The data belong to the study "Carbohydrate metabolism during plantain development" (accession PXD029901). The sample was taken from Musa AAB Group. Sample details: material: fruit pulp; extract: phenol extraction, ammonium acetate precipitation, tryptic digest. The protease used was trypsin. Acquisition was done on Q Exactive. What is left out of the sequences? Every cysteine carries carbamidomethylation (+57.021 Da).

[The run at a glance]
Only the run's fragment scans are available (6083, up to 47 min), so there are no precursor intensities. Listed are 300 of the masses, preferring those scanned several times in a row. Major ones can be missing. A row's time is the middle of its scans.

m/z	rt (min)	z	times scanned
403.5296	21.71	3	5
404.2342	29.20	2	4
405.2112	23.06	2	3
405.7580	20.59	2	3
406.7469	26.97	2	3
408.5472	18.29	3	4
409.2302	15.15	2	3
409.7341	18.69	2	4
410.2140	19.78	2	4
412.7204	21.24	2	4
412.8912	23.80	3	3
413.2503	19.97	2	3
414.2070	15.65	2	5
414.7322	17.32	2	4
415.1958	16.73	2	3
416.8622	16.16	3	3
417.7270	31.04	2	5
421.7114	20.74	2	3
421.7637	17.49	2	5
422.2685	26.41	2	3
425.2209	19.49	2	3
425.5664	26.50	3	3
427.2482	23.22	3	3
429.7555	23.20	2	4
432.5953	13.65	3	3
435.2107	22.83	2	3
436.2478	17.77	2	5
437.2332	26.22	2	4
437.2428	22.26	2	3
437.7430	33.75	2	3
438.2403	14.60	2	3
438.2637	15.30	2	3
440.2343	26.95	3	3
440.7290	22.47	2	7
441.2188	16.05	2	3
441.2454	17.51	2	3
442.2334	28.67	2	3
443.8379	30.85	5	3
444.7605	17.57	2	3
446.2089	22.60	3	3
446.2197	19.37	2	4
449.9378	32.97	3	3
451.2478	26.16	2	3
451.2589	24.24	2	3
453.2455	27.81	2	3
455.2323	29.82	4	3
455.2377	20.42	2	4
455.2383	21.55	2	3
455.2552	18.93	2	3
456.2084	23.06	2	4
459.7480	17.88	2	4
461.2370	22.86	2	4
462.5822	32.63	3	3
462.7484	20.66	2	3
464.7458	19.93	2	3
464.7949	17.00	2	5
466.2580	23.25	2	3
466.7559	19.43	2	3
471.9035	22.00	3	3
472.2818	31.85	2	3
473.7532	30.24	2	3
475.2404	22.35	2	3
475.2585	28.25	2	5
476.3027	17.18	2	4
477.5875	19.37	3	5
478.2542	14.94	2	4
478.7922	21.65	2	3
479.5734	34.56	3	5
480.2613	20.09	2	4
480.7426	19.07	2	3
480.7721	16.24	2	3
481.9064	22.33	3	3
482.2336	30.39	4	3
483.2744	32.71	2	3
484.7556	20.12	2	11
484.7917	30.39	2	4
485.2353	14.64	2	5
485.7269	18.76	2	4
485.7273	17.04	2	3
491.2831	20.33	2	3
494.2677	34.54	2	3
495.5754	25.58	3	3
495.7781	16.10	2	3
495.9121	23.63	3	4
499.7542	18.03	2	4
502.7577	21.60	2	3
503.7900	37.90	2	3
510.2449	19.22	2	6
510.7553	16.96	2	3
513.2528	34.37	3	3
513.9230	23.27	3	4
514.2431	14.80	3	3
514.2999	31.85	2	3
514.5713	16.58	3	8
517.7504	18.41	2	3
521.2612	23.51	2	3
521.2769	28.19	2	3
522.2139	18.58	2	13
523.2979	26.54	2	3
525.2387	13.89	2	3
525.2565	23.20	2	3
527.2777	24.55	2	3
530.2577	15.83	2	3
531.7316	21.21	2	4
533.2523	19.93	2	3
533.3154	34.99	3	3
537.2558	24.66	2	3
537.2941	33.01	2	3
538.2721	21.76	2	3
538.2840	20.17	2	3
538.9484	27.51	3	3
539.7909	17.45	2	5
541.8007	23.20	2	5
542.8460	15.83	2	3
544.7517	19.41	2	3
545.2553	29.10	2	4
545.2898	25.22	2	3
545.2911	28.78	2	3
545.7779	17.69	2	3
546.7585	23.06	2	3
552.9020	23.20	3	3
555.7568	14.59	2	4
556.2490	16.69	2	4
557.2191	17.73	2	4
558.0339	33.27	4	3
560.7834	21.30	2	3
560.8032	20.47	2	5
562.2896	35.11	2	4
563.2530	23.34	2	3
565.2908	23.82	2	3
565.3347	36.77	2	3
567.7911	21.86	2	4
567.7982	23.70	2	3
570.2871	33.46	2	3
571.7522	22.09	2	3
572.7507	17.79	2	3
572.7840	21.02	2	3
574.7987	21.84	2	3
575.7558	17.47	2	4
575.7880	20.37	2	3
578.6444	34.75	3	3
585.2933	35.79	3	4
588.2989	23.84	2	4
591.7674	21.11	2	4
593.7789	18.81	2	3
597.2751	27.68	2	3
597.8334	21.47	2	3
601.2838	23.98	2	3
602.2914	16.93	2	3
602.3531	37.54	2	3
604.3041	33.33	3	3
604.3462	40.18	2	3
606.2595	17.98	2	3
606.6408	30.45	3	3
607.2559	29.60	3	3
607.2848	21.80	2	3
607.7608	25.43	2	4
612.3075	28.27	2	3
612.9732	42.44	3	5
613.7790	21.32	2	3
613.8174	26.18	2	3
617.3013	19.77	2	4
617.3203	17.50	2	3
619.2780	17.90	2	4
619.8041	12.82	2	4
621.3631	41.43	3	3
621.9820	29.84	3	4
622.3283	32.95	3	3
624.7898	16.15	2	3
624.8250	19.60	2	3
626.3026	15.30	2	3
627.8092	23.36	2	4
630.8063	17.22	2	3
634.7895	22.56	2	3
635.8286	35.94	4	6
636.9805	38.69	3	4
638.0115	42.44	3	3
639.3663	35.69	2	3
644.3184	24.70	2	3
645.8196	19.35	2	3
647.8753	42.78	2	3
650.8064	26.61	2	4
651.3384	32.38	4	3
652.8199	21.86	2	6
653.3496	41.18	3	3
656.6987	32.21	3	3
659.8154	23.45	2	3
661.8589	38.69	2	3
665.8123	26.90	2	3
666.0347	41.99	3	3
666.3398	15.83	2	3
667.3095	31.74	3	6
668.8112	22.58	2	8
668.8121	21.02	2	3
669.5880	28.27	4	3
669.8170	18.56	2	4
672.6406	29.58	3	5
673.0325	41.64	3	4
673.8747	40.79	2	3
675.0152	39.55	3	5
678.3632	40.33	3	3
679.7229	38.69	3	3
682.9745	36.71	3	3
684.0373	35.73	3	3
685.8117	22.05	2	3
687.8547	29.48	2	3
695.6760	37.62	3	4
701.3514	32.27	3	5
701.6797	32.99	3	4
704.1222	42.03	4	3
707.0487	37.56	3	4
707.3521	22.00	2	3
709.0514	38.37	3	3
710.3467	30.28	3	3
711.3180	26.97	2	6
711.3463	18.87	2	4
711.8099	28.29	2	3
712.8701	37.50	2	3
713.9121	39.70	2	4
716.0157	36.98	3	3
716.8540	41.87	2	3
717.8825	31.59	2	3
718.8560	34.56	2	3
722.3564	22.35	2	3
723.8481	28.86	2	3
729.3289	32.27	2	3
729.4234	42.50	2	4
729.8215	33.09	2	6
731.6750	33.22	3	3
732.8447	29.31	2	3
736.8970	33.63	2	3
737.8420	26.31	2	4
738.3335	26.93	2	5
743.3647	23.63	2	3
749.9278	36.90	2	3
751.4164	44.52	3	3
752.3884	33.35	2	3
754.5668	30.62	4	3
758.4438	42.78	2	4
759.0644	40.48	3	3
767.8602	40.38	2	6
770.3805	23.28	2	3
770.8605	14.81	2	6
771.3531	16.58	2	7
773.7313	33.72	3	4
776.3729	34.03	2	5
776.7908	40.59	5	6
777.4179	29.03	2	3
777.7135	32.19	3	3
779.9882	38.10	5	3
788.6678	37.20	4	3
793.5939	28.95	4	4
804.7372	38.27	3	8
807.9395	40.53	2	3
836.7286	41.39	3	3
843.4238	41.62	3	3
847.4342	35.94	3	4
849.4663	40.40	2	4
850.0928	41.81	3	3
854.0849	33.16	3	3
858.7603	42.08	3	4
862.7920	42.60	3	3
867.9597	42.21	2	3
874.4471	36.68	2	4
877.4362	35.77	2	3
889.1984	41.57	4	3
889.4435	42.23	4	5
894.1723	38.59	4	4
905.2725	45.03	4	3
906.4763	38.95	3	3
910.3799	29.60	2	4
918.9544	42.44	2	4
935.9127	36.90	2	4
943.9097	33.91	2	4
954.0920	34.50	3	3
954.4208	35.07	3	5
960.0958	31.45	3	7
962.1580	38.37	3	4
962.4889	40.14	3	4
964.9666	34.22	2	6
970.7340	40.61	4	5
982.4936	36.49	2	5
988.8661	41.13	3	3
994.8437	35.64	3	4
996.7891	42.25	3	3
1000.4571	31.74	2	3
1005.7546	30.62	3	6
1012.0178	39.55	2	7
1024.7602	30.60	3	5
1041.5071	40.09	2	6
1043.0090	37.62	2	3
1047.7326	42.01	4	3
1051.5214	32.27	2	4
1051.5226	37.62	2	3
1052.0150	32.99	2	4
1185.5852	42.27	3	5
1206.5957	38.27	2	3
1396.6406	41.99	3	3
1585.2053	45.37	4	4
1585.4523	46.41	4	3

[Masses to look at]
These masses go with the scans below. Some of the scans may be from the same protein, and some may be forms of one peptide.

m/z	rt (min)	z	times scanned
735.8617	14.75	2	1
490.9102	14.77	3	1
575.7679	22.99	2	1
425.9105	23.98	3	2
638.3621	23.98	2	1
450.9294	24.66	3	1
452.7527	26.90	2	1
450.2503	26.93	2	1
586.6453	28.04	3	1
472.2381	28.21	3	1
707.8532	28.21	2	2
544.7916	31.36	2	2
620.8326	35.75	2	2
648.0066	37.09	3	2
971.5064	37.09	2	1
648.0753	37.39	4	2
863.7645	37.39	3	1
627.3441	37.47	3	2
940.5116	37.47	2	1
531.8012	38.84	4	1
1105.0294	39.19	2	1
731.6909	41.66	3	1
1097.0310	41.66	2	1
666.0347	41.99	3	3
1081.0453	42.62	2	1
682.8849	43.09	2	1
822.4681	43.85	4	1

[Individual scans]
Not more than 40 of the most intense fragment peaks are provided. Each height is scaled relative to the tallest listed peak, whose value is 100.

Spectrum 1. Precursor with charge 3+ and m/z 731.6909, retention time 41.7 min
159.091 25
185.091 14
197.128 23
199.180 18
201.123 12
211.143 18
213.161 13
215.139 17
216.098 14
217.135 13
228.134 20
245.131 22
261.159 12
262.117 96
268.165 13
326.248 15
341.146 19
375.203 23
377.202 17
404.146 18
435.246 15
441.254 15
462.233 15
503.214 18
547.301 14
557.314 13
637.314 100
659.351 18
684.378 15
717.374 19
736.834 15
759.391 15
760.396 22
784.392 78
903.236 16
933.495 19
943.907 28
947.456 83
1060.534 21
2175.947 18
Labelled peaks:
- 185.091: internal SP
- 197.128: internal TI-H2O
- 213.161: internal IV
- 215.139: internal TI
- 217.135: internal FP-CO
- 228.134: internal NI
- 245.131: internal FP
- 262.117: b2
- 341.146: internal PGAD
- 375.203: b3
- 377.202: y3
- 637.314: y5
- 784.392: y6
- 947.456: y7
- 1060.534: y8
Suggested sequence: FNIVSPGADMTIYFPYTEK (90%)
Source protein: Sucrose synthase (GSMUA_204730.1, A0A804I7E6, Musa acuminata)

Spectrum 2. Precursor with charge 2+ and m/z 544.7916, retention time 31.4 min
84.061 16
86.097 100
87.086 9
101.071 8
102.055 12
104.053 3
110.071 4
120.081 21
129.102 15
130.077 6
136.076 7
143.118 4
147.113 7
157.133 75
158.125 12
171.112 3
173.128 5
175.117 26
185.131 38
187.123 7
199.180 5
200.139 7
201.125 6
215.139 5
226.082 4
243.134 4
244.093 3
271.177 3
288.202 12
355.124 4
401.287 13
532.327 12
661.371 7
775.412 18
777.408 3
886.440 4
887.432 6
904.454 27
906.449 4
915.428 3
Labelled peaks:
- 86.097: immonium L/I
- 102.055: immonium E
- 104.053: immonium M
- 157.133: a2
- 175.117: y1
- 185.131: b2
- 215.139: internal LE-CO
- 226.082: internal EN-H2O
- 243.134: internal LE
- 244.093: internal EN
- 271.177: y2-NH3
- 288.202: y2
- 401.287: y3
- 532.327: y4
- 661.371: y5
- 775.412: y6
- 886.440: y7-H2O
- 887.432: y7-NH3
- 904.454: y7
Suggested sequence: ALENEMLLR (99%)
Source protein: Sucrose synthase (GSMUA_204730.1, A0A804I7E6, Musa acuminata)

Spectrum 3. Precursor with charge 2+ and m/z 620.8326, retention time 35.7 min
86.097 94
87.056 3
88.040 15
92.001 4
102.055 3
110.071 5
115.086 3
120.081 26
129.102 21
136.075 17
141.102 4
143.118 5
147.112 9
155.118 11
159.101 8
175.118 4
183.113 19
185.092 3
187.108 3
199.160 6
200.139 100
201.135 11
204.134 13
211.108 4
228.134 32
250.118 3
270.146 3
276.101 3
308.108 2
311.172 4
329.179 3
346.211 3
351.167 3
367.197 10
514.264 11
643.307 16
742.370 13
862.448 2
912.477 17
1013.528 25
Labelled peaks:
- 86.097: immonium L/I
- 87.056: a1
- 102.055: immonium E
- 120.081: immonium F
- 129.102: y1-H2O
- 136.075: immonium Y
- 147.112: y1
- 187.108: y2-NH3
- 200.139: a2
- 204.134: y2
- 211.108: b2-NH3
- 228.134: b2
- 311.172: b3-H2O
- 329.179: b3
- 367.197: y3
- 514.264: y4
- 643.307: y5
- 742.370: y6
- 912.477: y8
- 1013.528: y9
Suggested sequence: NLTGLVEFYGK (99%)
Source protein: Sucrose synthase (GSMUA_204730.1, A0A804I7E6, Musa acuminata)

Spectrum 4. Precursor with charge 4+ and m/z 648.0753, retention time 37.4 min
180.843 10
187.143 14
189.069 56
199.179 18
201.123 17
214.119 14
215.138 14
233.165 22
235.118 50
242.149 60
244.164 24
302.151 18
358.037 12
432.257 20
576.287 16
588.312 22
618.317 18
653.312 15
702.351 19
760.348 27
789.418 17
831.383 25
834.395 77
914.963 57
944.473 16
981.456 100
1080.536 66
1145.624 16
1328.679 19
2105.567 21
Labelled peaks:
- 189.069: b2
- 235.118: internal PH
- 242.149: internal LQ
- 302.151: b3
- 432.257: y3
- 576.287: y10++
- 618.317: y5
- 834.395: y7
- 981.456: y8
- 1080.536: y9
Suggested sequence: GMLQPHQLLAEYGAVFSEADREK (90%)
Source protein: Sucrose synthase (GSMUA_204730.1, A0A804I7E6, Musa acuminata)

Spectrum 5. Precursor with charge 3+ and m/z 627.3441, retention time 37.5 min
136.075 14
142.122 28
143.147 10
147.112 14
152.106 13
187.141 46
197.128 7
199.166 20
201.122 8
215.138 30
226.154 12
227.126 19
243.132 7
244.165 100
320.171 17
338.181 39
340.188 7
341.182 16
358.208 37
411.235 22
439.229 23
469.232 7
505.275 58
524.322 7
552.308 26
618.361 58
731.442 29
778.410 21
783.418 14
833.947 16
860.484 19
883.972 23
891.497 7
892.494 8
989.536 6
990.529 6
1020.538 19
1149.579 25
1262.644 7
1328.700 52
Labelled peaks:
- 147.112: y1
- 187.141: a2
- 197.128: b2-H2O
- 201.122: internal SL
- 215.138: b2
- 226.154: y2-H2O
- 243.132: internal EI
- 244.165: y2
- 320.171: internal SLH-H2O
- 338.181: internal SLH
- 340.188: internal PEI
- 341.182: y3-NH3
- 358.208: y3
- 439.229: internal TSLH
- 505.275: y4
- 552.308: b5
- 618.361: y5
- 731.442: y6
- 778.410: b7
- 860.484: y7
- 883.972: y15++
- 891.497: b8
- 892.494: b8 isotope
- 989.536: y8
- 1020.538: b9
- 1149.579: b10
- 1262.644: b11
- 1328.700: y11
Suggested sequence: LTSLHPEIEELLFNPK (99%)
Source protein: Sucrose synthase (GSMUA_204730.1, A0A804I7E6, Musa acuminata)

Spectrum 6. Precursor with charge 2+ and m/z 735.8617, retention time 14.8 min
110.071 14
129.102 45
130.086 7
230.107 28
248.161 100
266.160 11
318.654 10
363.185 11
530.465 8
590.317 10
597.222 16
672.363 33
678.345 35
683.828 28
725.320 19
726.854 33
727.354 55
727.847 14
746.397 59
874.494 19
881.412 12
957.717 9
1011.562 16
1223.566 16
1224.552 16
Labelled peaks:
- 110.071: immonium H
- 129.102: y1-H2O
- 130.086: y1-NH3
- 248.161: y2
- 266.160: internal HK
- 363.185: y3
- 590.317: y5
- 597.222: b5
- 672.363: y6-NH3
- 678.345: y12++
- 725.320: b6
- 726.854: p-H2O++
- 727.354: p-NH3++
- 746.397: y7
- 874.494: y8
- 881.412: b8
- 1011.562: y9
- 1223.566: b11
Suggested sequence: DNTEHKGVLNDTK (99%)
Source protein: Sucrose synthase (GSMUA_204730.1, A0A804I7E6, Musa acuminata)

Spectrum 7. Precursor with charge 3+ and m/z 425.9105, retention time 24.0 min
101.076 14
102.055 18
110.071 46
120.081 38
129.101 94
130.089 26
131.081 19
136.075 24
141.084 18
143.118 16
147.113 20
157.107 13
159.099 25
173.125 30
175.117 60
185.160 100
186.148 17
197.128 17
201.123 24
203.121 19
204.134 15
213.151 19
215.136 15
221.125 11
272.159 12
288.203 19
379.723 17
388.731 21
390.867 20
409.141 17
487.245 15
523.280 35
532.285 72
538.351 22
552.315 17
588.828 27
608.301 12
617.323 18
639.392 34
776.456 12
Labelled peaks:
- 102.055: immonium E
- 110.071: immonium H
- 157.107: y1-H2O
- 175.117: y1
- 272.159: internal LGT
- 288.203: y2
- 379.723: y6-H2O++
- 388.731: y6++
- 523.280: y9-H2O++
- 532.285: y9++
- 538.351: y4
- 588.828: y10++
- 639.392: y5
- 776.456: y6
Suggested sequence: VLGTEHTHILR (50%) or VIGTEHTHILR (50%)
The sequence fits with Ile and with Leu.
Source protein: Sucrose synthase (GSMUA_204730.1, A0A804I7E6, Musa acuminata)

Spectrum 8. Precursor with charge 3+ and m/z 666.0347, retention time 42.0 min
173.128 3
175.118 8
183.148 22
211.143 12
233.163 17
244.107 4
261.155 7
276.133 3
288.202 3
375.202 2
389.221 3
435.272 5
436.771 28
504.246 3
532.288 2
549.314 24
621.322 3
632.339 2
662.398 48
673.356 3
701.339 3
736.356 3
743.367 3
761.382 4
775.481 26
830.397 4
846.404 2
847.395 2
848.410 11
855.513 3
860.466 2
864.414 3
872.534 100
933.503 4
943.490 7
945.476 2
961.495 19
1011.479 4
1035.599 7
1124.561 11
Labelled peaks:
- 175.118: y1
- 183.148: internal PL-CO
- 211.143: internal PL
- 233.163: a2
- 276.133: internal FQ
- 288.202: y2
- 375.202: internal LNF
- 389.221: b3
- 435.272: y3
- 436.771: y7++
- 504.246: b4
- 532.288: y4-NH3
- 549.314: y4
- 632.339: b5
- 662.398: y5
- 743.367: b6-H2O
- 761.382: b6
- 775.481: y6
- 830.397: b7-H2O
- 848.410: b7
- 855.513: y7-NH3
- 872.534: y7
- 933.503: y15-NH3++
- 943.490: b8-H2O
- 961.495: b8
- 1035.599: y8
- 1124.561: b9
Suggested sequence: LFQDKESLYPLLNFLR (99%)
Source protein: Sucrose synthase (GSMUA_204730.1, A0A804I7E6, Musa acuminata)

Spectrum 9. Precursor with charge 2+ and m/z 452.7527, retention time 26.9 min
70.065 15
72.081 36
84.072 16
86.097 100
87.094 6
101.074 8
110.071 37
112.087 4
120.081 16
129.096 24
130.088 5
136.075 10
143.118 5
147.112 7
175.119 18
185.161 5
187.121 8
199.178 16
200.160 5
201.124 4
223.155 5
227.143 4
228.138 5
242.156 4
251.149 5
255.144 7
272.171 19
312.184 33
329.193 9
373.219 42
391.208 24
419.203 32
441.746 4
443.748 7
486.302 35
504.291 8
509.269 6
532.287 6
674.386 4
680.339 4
Labelled peaks:
- 70.065: immonium P
- 86.097: immonium L/I
- 110.071: immonium H
- 112.087: immonium R-NH3
- 175.119: y1
- 223.155: internal LH-CO
- 251.149: internal LH
- 255.144: y2-NH3
- 272.171: y2
- 312.184: y5++
- 373.219: y3
- 391.208: a4
- 419.203: b4
- 443.748: p-H2O++
- 486.302: y4
- 504.291: a5
- 532.287: b5
Suggested sequence: (-17.03)-QGLHITPR (99%)
Source protein: Sucrose synthase (GSMUA_204730.1, A0A804I7E6, Musa acuminata)

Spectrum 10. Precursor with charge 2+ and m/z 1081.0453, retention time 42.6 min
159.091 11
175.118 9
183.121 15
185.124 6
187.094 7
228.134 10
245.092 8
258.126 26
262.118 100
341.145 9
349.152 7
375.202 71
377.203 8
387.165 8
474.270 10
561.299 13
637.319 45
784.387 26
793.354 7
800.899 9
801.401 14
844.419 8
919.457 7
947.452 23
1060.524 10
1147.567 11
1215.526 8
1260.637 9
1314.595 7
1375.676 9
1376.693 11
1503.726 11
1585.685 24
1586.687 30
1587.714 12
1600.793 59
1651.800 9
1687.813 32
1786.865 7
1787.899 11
Labelled peaks:
- 228.134: internal NI
- 245.092: b2-NH3
- 262.118: b2
- 341.145: internal PGAD
- 375.202: b3
- 377.203: y3
- 474.270: b4
- 561.299: b5
- 637.319: y5
- 784.387: y6
- 800.899: y14++
- 801.401: y14++ isotope
- 844.419: y15++
- 947.452: y7
- 1060.524: y8
- 1147.567: y9
- 1260.637: y10
- 1375.676: y11
- 1503.726: y13
- 1600.793: y14
- 1687.813: y15
- 1786.865: y16
Suggested sequence: FNIVSPGADLSIYFPYTEK (99%)
Source protein: a variant or close relative of Sucrose synthase (GSMUA_204730.1, A0A804I7E6, Musa acuminata)

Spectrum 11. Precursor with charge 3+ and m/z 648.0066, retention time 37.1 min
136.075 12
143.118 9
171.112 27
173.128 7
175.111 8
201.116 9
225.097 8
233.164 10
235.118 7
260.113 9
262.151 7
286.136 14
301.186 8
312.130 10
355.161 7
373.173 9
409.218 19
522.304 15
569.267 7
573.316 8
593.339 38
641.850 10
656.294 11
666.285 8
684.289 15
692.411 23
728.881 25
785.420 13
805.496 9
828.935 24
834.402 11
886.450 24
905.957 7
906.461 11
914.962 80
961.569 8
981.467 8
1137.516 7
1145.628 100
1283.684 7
Labelled peaks:
- 143.118: a2
- 171.112: b2
- 225.097: internal SH
- 235.118: internal HP
- 262.151: y2
- 286.136: b3
- 312.130: internal SSH
- 355.161: b4-H2O
- 373.173: b4
- 409.218: y3
- 522.304: y4
- 569.267: b11++
- 573.316: y10++
- 593.339: y5
- 641.850: y11++
- 692.411: y6
- 728.881: y13++
- 785.420: y14++
- 805.496: y7
- 828.935: y15++
- 886.450: y16++
- 905.957: y17-H2O++
- 906.461: y17-NH3++
- 914.962: y17++
- 1137.516: b11
- 1145.628: y10
Suggested sequence: IGDSLSSHPNELVALFSR (99%)
Source protein: Sucrose synthase (GSMUA_204730.1, A0A804I7E6, Musa acuminata)

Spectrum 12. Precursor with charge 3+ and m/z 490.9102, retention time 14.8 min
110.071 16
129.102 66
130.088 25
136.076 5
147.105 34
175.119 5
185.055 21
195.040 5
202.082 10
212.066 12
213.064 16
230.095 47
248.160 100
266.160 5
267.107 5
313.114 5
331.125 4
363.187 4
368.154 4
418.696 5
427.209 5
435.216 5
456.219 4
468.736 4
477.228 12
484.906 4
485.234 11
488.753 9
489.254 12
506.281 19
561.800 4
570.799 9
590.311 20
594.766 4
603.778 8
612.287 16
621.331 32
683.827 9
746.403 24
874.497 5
The same neutral mass as scan 6, at another charge and at about the same time. Shared peaks include scan 6's y2, y3, y5, y7 and y8.
Labelled peaks:
- 110.071: immonium H
- 129.102: y1-H2O
- 130.088: y1-NH3
- 202.082: a2
- 212.066: b2-H2O
- 248.160: y2
- 266.160: internal HK
- 267.107: internal EH
- 313.114: b3-H2O
- 331.125: b3
- 363.187: y3
- 368.154: internal TEH
- 477.228: y4
- 484.906: p-H2O+++
- 485.234: p-NH3+++
- 506.281: y9++
- 561.800: y10-H2O++
- 570.799: y10++
- 590.311: y5
- 603.778: b11-NH3++
- 612.287: b11++
- 621.331: y11++
- 746.403: y7
- 874.497: y8
Suggested sequence: DNTEHKGVLNDTK (99%)
Source protein: Sucrose synthase (GSMUA_204730.1, A0A804I7E6, Musa acuminata)

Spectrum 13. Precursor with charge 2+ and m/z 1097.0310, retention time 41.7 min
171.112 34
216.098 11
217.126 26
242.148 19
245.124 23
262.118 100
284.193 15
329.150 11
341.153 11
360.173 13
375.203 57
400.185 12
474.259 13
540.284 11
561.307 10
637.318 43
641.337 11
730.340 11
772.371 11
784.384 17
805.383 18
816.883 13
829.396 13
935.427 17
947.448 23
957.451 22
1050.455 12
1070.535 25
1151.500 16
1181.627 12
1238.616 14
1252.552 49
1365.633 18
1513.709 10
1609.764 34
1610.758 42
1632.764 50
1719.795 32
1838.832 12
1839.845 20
Same neutral mass as scan 1, in a different charge state and at about the same time. The peaks in common include that scan's b2, b3, y5, y6 and y7.
Labelled peaks:
- 262.118: b2
- 360.173: y3-NH3
- 375.203: b3
- 561.307: b5
- 637.318: y5
- 641.337: b6-NH3
- 784.384: y6
- 816.883: y14++
- 947.448: y7
- 1632.764: y14
- 1719.795: y15
Suggested sequence: FNIVSPGADMTIYFPYTEK (90%)
Source protein: Sucrose synthase (GSMUA_204730.1, A0A804I7E6, Musa acuminata)

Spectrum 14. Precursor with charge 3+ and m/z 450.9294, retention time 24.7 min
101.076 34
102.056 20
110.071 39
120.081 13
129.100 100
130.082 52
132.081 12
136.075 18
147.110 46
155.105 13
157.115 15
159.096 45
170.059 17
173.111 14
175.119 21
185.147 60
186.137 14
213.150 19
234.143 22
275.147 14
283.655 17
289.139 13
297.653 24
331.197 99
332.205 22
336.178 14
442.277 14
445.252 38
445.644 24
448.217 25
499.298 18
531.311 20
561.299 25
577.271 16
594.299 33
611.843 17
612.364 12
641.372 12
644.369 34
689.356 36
Labelled peaks:
- 102.056: immonium E
- 110.071: immonium H
- 147.110: y1
- 234.143: y2
- 289.139: b5-NH3++
- 297.653: b5++
- 331.197: y3
- 445.252: p-NH3+++
- 531.311: y5
- 577.271: b5-NH3
- 594.299: b5
- 611.843: y11++
Suggested sequence: KAEQHLLSIPSK (99%)
Source protein: Sucrose synthase (GSMUA_204730.1, A0A804I7E6, Musa acuminata)

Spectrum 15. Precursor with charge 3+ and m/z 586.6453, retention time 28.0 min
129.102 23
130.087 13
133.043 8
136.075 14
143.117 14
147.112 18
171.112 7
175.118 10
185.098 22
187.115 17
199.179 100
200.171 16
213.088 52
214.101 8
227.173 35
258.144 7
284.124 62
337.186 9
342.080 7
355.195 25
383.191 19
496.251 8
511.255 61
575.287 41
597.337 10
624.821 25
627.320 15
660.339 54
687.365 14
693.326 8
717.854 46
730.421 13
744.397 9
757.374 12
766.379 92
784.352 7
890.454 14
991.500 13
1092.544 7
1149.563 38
Labelled peaks:
- 129.102: y1-H2O
- 130.087: y1-NH3
- 133.043: immonium C(cam)
- 143.117: internal AV-CO
- 147.112: y1
- 171.112: internal AV
- 199.179: a2
- 213.088: internal PD
- 227.173: b2
- 258.144: y2-H2O
- 284.124: internal PDA
- 383.191: internal PDAV
- 496.251: y8++
- 511.255: y14+++
- 575.287: y10++
- 624.821: y11++
- 660.339: y12++
- 717.854: y13++
- 730.421: y6
- 757.374: y14-H2O++
- 766.379: y14++
- 890.454: y7
- 991.500: y8
- 1092.544: y9
- 1149.563: y10
Suggested sequence: LLPDAVGTTCGQRLEK (99%)
Source protein: Sucrose synthase (GSMUA_204730.1, A0A804I7E6, Musa acuminata)

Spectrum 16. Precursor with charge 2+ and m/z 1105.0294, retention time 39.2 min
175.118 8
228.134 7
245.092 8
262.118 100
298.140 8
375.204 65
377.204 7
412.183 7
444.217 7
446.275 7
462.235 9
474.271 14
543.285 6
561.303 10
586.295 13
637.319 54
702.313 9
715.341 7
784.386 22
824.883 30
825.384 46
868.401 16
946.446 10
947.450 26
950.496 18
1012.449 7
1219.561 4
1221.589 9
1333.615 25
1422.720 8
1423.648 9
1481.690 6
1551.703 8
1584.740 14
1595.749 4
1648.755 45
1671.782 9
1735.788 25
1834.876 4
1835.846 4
Compared with scan 1, this peptide measures about 15.99 Da heavier. The peaks in common include that scan's b2, b3, y3, y5, y6 and y7.
Labelled peaks:
- 228.134: internal NI
- 245.092: b2-NH3
- 262.118: b2
- 375.204: b3
- 377.204: y3
- 446.275: a4
- 474.271: b4
- 561.303: b5
- 637.319: y5
- 784.386: y6
- 824.883: y14++
- 825.384: y14++ isotope
- 868.401: y15++
- 947.450: y7
- 1423.648: y11
- 1551.703: y13
- 1648.755: y14
- 1671.782: y15-CH4SO
- 1735.788: y15
Suggested sequence: FNIVSPGADM(+15.99)TIYFPYTEK (99%)
Source protein: Sucrose synthase (GSMUA_204730.1, A0A804I7E6, Musa acuminata)

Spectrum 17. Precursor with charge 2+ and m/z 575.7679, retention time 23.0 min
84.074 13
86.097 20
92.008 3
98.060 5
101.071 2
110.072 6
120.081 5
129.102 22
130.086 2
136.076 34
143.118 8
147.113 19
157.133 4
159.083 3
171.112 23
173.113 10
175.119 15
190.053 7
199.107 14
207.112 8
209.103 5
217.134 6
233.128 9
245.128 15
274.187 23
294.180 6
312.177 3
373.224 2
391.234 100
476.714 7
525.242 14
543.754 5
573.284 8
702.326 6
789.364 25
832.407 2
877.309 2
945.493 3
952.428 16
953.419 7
Labelled peaks:
- 110.072: immonium H
- 120.081: immonium F
- 136.076: immonium Y
- 171.112: a2
- 175.119: y1
- 199.107: b2
- 312.177: y2
- 476.714: y7++
- 525.242: y8++
- 573.284: y4
- 702.326: y5
- 789.364: y6
- 952.428: y7
Suggested sequence: TPYSEFNHR (99%)
Source protein: Sucrose synthase (GSMUA_204730.1, A0A804I7E6, Musa acuminata)

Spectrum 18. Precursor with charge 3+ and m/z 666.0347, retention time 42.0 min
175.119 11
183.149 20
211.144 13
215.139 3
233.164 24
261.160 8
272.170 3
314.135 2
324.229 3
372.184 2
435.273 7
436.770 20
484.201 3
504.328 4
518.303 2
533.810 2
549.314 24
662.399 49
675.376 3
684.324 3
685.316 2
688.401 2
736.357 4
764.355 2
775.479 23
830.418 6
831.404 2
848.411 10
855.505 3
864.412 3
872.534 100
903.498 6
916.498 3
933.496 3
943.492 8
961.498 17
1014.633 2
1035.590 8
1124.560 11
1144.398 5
Same precursor as scan 8 and at about the same time. Recurring here: scan 8's y1, y3, y4, y5, y6, y7, y7++ and y8.
Labelled peaks:
- 175.119: y1
- 183.149: internal PL-CO
- 211.144: internal PL
- 233.164: a2
- 261.160: b2
- 324.229: internal PLL
- 372.184: internal QDK
- 435.273: y3
- 436.770: y7++
- 518.303: y8++
- 549.314: y4
- 662.399: y5
- 775.479: y6
- 848.411: b7
- 855.505: y7-NH3
- 872.534: y7
- 933.496: y15-NH3++
- 943.492: b8-H2O
- 961.498: b8
- 1035.590: y8
- 1124.560: b9
Suggested sequence: LFQDKESLYPLLNFLR (99%)
Source protein: Sucrose synthase (GSMUA_204730.1, A0A804I7E6, Musa acuminata)

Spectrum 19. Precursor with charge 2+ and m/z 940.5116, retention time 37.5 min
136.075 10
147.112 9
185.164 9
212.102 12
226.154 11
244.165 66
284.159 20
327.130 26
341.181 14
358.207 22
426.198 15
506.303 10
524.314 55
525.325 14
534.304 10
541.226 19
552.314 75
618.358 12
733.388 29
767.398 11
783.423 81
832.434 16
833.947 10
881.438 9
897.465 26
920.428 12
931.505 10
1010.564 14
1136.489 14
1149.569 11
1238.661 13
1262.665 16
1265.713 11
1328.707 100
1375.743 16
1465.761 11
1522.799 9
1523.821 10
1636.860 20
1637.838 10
Same neutral mass as scan 5, at another charge and at about the same time. The peaks in common include scan 5's b5, b10, b11, y1, y2, y3, y5 and y11.
Labelled peaks:
- 147.112: y1
- 212.102: internal NP
- 226.154: y2-H2O
- 244.165: y2
- 284.159: b3-H2O
- 341.181: y3-NH3
- 358.207: y3
- 524.314: a5
- 534.304: b5-H2O
- 552.314: b5
- 618.358: y5
- 733.388: y12++
- 931.505: p-H2O++
- 1149.569: b10
- 1262.665: b11
- 1328.707: y11
- 1375.743: b12
- 1465.761: y12
- 1522.799: b13
- 1636.860: b14
Suggested sequence: LTSLHPEIEELLFNPK (99%)
Source protein: Sucrose synthase (GSMUA_204730.1, A0A804I7E6, Musa acuminata)

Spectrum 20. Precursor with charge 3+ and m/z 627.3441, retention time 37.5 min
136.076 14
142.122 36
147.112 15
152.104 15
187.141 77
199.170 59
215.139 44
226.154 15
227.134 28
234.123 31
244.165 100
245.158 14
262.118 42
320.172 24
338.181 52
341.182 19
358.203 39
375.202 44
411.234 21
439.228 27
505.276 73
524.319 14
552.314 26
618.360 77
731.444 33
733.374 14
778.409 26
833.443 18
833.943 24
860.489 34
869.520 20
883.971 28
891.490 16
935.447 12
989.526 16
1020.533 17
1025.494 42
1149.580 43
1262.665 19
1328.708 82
The same precursor as scan 5 and at about the same time. The peaks in common include scan 5's y3, y4, y5, y6, y7, y8, y11 and y15++.
Labelled peaks:
- 147.112: y1
- 187.141: a2
- 215.139: b2
- 226.154: y2-H2O
- 234.123: internal FN-CO
- 244.165: y2
- 262.118: internal FN
- 320.172: internal SLH-H2O
- 338.181: internal SLH
- 341.182: y3-NH3
- 358.203: y3
- 375.202: internal LFN
- 439.228: internal TSLH
- 505.276: y4
- 524.319: a5
- 552.314: b5
- 618.360: y5
- 731.444: y6
- 778.409: b7
- 833.443: y14++
- 833.943: y14++ isotope
- 860.489: y7
- 883.971: y15++
- 891.490: b8
- 989.526: y8
- 1020.533: b9
- 1149.580: b10
- 1262.665: b11
- 1328.708: y11
Suggested sequence: LTSLHPEIEELLFNPK (99%)
Source protein: Sucrose synthase (GSMUA_204730.1, A0A804I7E6, Musa acuminata)

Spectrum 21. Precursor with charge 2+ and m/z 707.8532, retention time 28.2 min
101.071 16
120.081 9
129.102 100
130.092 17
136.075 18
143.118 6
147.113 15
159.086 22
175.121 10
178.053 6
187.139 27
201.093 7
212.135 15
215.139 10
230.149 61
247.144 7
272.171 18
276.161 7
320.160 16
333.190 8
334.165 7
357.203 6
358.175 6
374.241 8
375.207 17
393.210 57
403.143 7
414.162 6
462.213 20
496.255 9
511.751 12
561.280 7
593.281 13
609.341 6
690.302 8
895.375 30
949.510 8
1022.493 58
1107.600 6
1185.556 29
Labelled peaks:
- 129.102: y1-H2O
- 136.075: immonium Y
- 147.113: y1
- 230.149: b2
- 333.190: y2
- 393.210: b3
- 414.162: internal PNSD
- 496.255: y3
- 511.751: y8++
- 593.281: y9++
- 609.341: y4
- 1022.493: y8
- 1185.556: y9
Suggested sequence: TKYPNSDIYWK (99%)
Source protein: Sucrose synthase (GSMUA_204730.1, A0A804I7E6, Musa acuminata)

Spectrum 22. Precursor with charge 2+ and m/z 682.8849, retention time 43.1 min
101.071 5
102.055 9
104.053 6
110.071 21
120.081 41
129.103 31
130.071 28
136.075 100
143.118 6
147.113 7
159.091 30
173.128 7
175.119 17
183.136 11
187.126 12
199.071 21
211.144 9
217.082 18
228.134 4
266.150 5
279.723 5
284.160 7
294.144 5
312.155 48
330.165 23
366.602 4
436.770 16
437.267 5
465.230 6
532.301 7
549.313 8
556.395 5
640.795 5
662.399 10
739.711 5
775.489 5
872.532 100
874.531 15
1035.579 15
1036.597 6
Compared with scan 8, this peptide measures about 631.33 Da lighter. Recurring here: scan 8's y1, y4, y5, y6, y7 and y7++. Moved by the same mass: that scan's b7 to 217.082 (b2 here), b8 to 330.165 (b3 here).
Labelled peaks:
- 102.055: a1
- 120.081: immonium F
- 136.075: immonium Y
- 175.119: y1
- 199.071: b2-H2O
- 211.144: internal PL
- 217.082: b2
- 228.134: internal LN
- 312.155: b3-H2O
- 330.165: b3
- 436.770: y7++
- 549.313: y4
- 662.399: y5
- 775.489: y6
- 872.532: y7
Suggested sequence: ESLYPLLNFLR (99%)
Source protein: Sucrose synthase (GSMUA_204730.1, A0A804I7E6, Musa acuminata)

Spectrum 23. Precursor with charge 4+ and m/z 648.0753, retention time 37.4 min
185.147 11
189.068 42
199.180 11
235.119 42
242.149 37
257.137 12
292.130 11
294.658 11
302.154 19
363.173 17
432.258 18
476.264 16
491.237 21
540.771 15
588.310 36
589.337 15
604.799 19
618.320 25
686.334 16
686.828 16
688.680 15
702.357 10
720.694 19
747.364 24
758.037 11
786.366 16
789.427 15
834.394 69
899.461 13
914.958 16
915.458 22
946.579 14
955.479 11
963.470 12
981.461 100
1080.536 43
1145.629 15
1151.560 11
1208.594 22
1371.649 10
Same precursor as scan 4 and at about the same time. Shared peaks include that scan's b2, b3, y3, y5, y7, y8 and y9.
Labelled peaks:
- 189.068: b2
- 235.119: internal PH
- 242.149: internal LQ
- 292.130: internal YGA
- 302.154: b3
- 432.258: y3
- 476.264: internal LQPH
- 491.237: y8++
- 540.771: y9++
- 604.799: y11++
- 618.320: y5
- 686.334: y12++
- 720.694: y19+++
- 747.364: y6
- 786.366: y14++
- 834.394: y7
- 899.461: y16++
- 963.470: y17++
- 981.461: y8
- 1080.536: y9
- 1151.560: y10
- 1208.594: y11
- 1371.649: y12
Suggested sequence: GMLQPHQLLAEYGAVFSEADREK (99%)
Source protein: Sucrose synthase (GSMUA_204730.1, A0A804I7E6, Musa acuminata)

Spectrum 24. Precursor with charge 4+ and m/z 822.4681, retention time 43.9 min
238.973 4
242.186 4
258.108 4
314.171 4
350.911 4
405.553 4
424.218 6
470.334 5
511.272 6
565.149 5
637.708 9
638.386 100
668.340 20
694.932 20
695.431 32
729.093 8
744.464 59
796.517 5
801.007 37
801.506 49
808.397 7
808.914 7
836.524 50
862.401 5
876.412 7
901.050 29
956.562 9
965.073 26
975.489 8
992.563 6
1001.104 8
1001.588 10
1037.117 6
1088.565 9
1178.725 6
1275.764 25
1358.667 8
Labelled peaks:
- 242.186: b2
- 258.108: internal QE
- 314.171: internal EAI
- 638.386: y11++
- 694.932: y12++
- 695.431: y12++ isotope
- 744.464: y13++
- 796.517: y7
- 801.007: y14++
- 801.506: y14++ isotope
- 836.524: y15++
- 876.412: b8
- 901.050: y16++
- 956.562: y17-NH3++
- 965.073: y17++
- 975.489: b9
- 1088.565: b10
- 1178.725: y10
- 1275.764: y11
Suggested sequence: LKDGAFEDVIKAAQEAIVIPPWVALAIRPR (45%) or LKDGAFEDVIQAAQEAIVIPPWVALAIRPR (45%)
The evidence is split between these peptides.

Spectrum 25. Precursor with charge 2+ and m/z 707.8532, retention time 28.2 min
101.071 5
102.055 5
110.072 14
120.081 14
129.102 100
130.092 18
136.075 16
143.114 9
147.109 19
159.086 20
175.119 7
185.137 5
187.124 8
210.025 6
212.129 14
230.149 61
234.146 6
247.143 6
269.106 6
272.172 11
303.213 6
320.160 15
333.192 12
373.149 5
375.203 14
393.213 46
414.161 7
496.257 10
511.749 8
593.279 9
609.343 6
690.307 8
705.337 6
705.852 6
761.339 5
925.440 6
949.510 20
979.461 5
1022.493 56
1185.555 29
The same precursor as scan 21 and at about the same time. Shared peaks include scan 21's b3, y2, y3, y4, y8, y8++, y9 and y9++.
Labelled peaks:
- 129.102: y1-H2O
- 136.075: immonium Y
- 230.149: b2
- 333.192: y2
- 375.203: b3-H2O
- 393.213: b3
- 414.161: internal PNSD
- 496.257: y3
- 511.749: y8++
- 593.279: y9++
- 609.343: y4
- 690.307: internal PNSDIY
- 925.440: y7
- 1022.493: y8
- 1185.555: y9
Suggested sequence: TKYPNSDIYWK (99%)
Source protein: Sucrose synthase (GSMUA_204730.1, A0A804I7E6, Musa acuminata)

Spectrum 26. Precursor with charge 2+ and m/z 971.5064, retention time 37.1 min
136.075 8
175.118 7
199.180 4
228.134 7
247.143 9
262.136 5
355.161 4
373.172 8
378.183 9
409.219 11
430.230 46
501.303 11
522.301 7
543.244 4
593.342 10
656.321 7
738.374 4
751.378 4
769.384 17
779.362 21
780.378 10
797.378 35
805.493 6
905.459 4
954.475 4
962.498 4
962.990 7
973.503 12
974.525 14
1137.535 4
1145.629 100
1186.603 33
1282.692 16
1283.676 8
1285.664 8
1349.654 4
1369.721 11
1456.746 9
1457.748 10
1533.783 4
Same neutral mass as scan 11, in a different charge state and at about the same time. The peaks in common include scan 11's b4, y3, y4, y5, y7 and y10.
Labelled peaks:
- 175.118: y1
- 355.161: b4-H2O
- 373.172: b4
- 409.219: y3
- 522.301: y4
- 593.342: y5
- 769.384: a8
- 779.362: b8-H2O
- 797.378: b8
- 805.493: y7
- 962.498: p-H2O++
- 962.990: p-NH3++
- 1145.629: y10
- 1282.692: y11
- 1349.654: b13
- 1369.721: y12
- 1456.746: y13
- 1457.748: y13 isotope
- 1533.783: b15
Suggested sequence: IGDSLSSHPNELVALFSR (99%)
Source protein: Sucrose synthase (GSMUA_204730.1, A0A804I7E6, Musa acuminata)

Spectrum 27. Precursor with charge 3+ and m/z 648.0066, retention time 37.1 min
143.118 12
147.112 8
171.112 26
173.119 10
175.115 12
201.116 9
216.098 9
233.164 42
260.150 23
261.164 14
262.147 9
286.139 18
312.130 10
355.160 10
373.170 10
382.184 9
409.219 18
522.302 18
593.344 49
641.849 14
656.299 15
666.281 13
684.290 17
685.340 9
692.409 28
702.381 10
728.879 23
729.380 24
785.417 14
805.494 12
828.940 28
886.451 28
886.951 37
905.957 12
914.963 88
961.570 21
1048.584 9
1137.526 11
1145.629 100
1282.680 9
Same precursor as scan 11 and at about the same time. Shared peaks include scan 11's y7, y10, y11++, y13++, y14++, y15++, y16++ and y17++.
Labelled peaks:
- 143.118: a2
- 171.112: b2
- 262.147: y2
- 286.139: b3
- 312.130: internal SSH
- 355.160: b4-H2O
- 373.170: b4
- 409.219: y3
- 522.302: y4
- 593.344: y5
- 641.849: y11++
- 692.409: y6
- 728.879: y13++
- 729.380: y13++ isotope
- 785.417: y14++
- 805.494: y7
- 828.940: y15++
- 886.451: y16++
- 886.951: y16++ isotope
- 905.957: y17-H2O++
- 914.963: y17++
- 1048.584: y9
- 1137.526: b11
- 1145.629: y10
- 1282.680: y11
Suggested sequence: IGDSLSSHPNELVALFSR (99%)
Source protein: Sucrose synthase (GSMUA_204730.1, A0A804I7E6, Musa acuminata)

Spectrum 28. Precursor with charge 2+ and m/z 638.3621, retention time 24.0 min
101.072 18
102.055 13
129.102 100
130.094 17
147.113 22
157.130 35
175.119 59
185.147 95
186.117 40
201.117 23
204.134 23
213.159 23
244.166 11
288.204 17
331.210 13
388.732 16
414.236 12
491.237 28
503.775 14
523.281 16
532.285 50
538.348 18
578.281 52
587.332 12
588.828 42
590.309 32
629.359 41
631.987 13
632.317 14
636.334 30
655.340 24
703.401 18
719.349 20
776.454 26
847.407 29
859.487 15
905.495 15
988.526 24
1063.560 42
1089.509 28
Labelled peaks:
- 102.055: immonium E
- 175.119: y1
- 213.159: b2
- 288.204: y2
- 388.732: y6++
- 503.775: y8++
- 523.281: y9-H2O++
- 532.285: y9++
- 538.348: y4
- 588.828: y10++
- 629.359: p-H2O++
- 776.454: y6
- 905.495: y7
- 988.526: b9
- 1063.560: y9
Suggested sequence: VLGTEHTHILR (50%) or VIGTEHTHILR (50%)
The sequence fits with Ile and with Leu.
Source protein: Sucrose synthase (GSMUA_204730.1, A0A804I7E6, Musa acuminata)
Apparently also in the isolation window: IAGGQQEVCGVR, charge 2, m/z 637.32; its peaks: y3 331.210, y4 491.237, y5 590.309, y6 719.349, y7 847.407, y10 1089.509

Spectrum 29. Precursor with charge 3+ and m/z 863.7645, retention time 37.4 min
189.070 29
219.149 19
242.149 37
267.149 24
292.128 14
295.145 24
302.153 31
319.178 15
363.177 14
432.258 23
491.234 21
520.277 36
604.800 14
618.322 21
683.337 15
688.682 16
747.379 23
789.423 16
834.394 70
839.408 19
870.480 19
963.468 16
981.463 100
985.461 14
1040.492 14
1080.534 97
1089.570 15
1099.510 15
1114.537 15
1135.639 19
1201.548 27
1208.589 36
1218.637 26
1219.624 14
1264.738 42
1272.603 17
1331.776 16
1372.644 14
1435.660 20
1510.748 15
Same neutral mass as scan 4, in a different charge state and at about the same time. Recurring here: that scan's b2, b3, y3, y5, y7, y8 and y9.
Labelled peaks:
- 189.070: b2
- 242.149: internal LQ
- 292.128: internal YGA
- 302.153: b3
- 363.177: internal QPH
- 432.258: y3
- 491.234: y8++
- 604.800: y11++
- 618.322: y5
- 834.394: y7
- 981.463: y8
- 1080.534: y9
- 1208.589: y11
- 1218.637: b11
Suggested sequence: GMLQPHQLLAEYGAVFSEADREK (99%)
Source protein: Sucrose synthase (GSMUA_204730.1, A0A804I7E6, Musa acuminata)

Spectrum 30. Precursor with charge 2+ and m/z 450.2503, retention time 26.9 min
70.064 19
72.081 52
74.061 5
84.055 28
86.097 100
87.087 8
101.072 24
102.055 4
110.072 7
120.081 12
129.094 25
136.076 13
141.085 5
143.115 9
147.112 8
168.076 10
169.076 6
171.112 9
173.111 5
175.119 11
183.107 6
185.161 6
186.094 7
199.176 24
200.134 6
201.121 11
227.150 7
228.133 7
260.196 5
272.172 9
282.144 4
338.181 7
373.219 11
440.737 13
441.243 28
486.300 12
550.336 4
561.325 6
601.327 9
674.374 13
Labelled peaks:
- 70.064: immonium P
- 74.061: immonium T
- 86.097: immonium L/I
- 101.072: a1
- 168.076: b2-H2O
- 171.112: internal GL
- 175.119: y1
- 272.172: y2
- 282.144: b3-NH3
- 373.219: y3
- 441.243: p-H2O++
- 486.300: y4
- 601.327: y5
Suggested sequence: QGLDITPR (99%)
Source protein: a variant or close relative of Sucrose synthase (GSMUA_204730.1, A0A804I7E6, Musa acuminata)

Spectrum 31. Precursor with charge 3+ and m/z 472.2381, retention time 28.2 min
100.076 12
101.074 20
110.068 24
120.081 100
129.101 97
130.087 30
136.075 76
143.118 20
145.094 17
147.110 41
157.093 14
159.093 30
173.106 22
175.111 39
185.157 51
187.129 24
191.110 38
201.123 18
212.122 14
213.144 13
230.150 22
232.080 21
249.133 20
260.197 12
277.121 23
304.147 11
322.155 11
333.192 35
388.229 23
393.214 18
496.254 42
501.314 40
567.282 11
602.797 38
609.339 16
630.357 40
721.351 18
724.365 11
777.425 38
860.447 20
Same neutral mass as scan 21, at another charge and at about the same time. Shared peaks include that scan's b2, b3, y1, y2, y3 and y4.
Labelled peaks:
- 129.101: y1-H2O
- 130.087: y1-NH3
- 136.075: immonium Y
- 147.110: y1
- 159.093: immonium W
- 230.150: b2
- 333.192: y2
- 393.214: b3
- 496.254: y3
- 609.339: y4
- 724.365: y5
Suggested sequence: TKYPNSDIYWK (99%)
Source protein: Sucrose synthase (GSMUA_204730.1, A0A804I7E6, Musa acuminata)

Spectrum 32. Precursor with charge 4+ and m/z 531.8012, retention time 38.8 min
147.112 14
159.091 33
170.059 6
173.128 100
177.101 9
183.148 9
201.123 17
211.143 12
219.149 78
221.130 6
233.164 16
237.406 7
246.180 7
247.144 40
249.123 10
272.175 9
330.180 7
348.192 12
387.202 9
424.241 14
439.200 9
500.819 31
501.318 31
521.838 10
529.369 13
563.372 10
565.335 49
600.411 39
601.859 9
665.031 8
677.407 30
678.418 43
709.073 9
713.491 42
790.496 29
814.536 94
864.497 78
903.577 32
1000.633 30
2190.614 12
Against scan 8, this peptide measures about 128.09 Da heavier. Moved by the same mass: scan 8's y3 to 563.372 (y4 here), y4 to 677.407 (y5 here), y5 to 790.496 (y6 here), y6 to 903.577 (y7 here), y7 to 1000.633 (y8 here).
Labelled peaks:
- 147.112: y1
- 233.164: a2
- 500.819: y8++
- 501.318: y8++ isotope
- 563.372: y4
- 677.407: y5
- 790.496: y6
- 903.577: y7
- 1000.633: y8
Suggested sequence: LFQDKESLYPLLNFLRK (90%)
Source protein: Sucrose synthase (GSMUA_204730.1, A0A804I7E6, Musa acuminata)

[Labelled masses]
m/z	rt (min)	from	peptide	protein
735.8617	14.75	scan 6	DNTEHKGVLNDTK	Sucrose synthase (A0A804I7E6)
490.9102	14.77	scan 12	DNTEHKGVLNDTK	Sucrose synthase (A0A804I7E6)
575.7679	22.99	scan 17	TPYSEFNHR	Sucrose synthase (A0A804I7E6)
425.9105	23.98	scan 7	VLGTEHTHILR (I or L uncertain)	Sucrose synthase (A0A804I7E6)
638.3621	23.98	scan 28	VLGTEHTHILR (I or L uncertain)	Sucrose synthase (A0A804I7E6)
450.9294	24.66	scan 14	KAEQHLLSIPSK	Sucrose synthase (A0A804I7E6)
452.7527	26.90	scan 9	(-17.03)-QGLHITPR	Sucrose synthase (A0A804I7E6)
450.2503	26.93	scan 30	QGLDITPR	a variant or close relative of Sucrose synthase (A0A804I7E6)
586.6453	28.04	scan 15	LLPDAVGTTCGQRLEK	Sucrose synthase (A0A804I7E6)
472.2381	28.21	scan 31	TKYPNSDIYWK	Sucrose synthase (A0A804I7E6)
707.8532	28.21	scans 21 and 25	TKYPNSDIYWK	Sucrose synthase (A0A804I7E6)
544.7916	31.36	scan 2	ALENEMLLR	Sucrose synthase (A0A804I7E6)
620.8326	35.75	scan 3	NLTGLVEFYGK	Sucrose synthase (A0A804I7E6)
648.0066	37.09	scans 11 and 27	IGDSLSSHPNELVALFSR	Sucrose synthase (A0A804I7E6)
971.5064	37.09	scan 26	IGDSLSSHPNELVALFSR	Sucrose synthase (A0A804I7E6)
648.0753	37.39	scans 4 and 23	GMLQPHQLLAEYGAVFSEADREK	Sucrose synthase (A0A804I7E6)
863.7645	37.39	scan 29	GMLQPHQLLAEYGAVFSEADREK	Sucrose synthase (A0A804I7E6)
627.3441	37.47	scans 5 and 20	LTSLHPEIEELLFNPK	Sucrose synthase (A0A804I7E6)
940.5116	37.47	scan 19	LTSLHPEIEELLFNPK	Sucrose synthase (A0A804I7E6)
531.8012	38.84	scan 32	LFQDKESLYPLLNFLRK	Sucrose synthase (A0A804I7E6)
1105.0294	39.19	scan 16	FNIVSPGADM(+15.99)TIYFPYTEK	Sucrose synthase (A0A804I7E6)
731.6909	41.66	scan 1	FNIVSPGADMTIYFPYTEK	Sucrose synthase (A0A804I7E6)
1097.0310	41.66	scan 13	FNIVSPGADMTIYFPYTEK	Sucrose synthase (A0A804I7E6)
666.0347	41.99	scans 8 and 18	LFQDKESLYPLLNFLR	Sucrose synthase (A0A804I7E6)
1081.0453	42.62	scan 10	FNIVSPGADLSIYFPYTEK	a variant or close relative of Sucrose synthase (A0A804I7E6)
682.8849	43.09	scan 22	ESLYPLLNFLR	Sucrose synthase (A0A804I7E6)
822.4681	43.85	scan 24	LKDGAFEDVIKAAQEAIVIPPWVALAIRPR (only a guess)	-

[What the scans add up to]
- Scans 1, 2, 3, 4, 5, 6, 7, 8, 9, 10, 11, 12, 13, 14, 15, 16, 17, 18, 19, 20, 21, 22, 23, 25, 26, 27, 28, 29, 30, 31 and 32: 18 peptides of Sucrose synthase (GSMUA_204730.1, A0A804I7E6, Musa acuminata) or of its close relatives.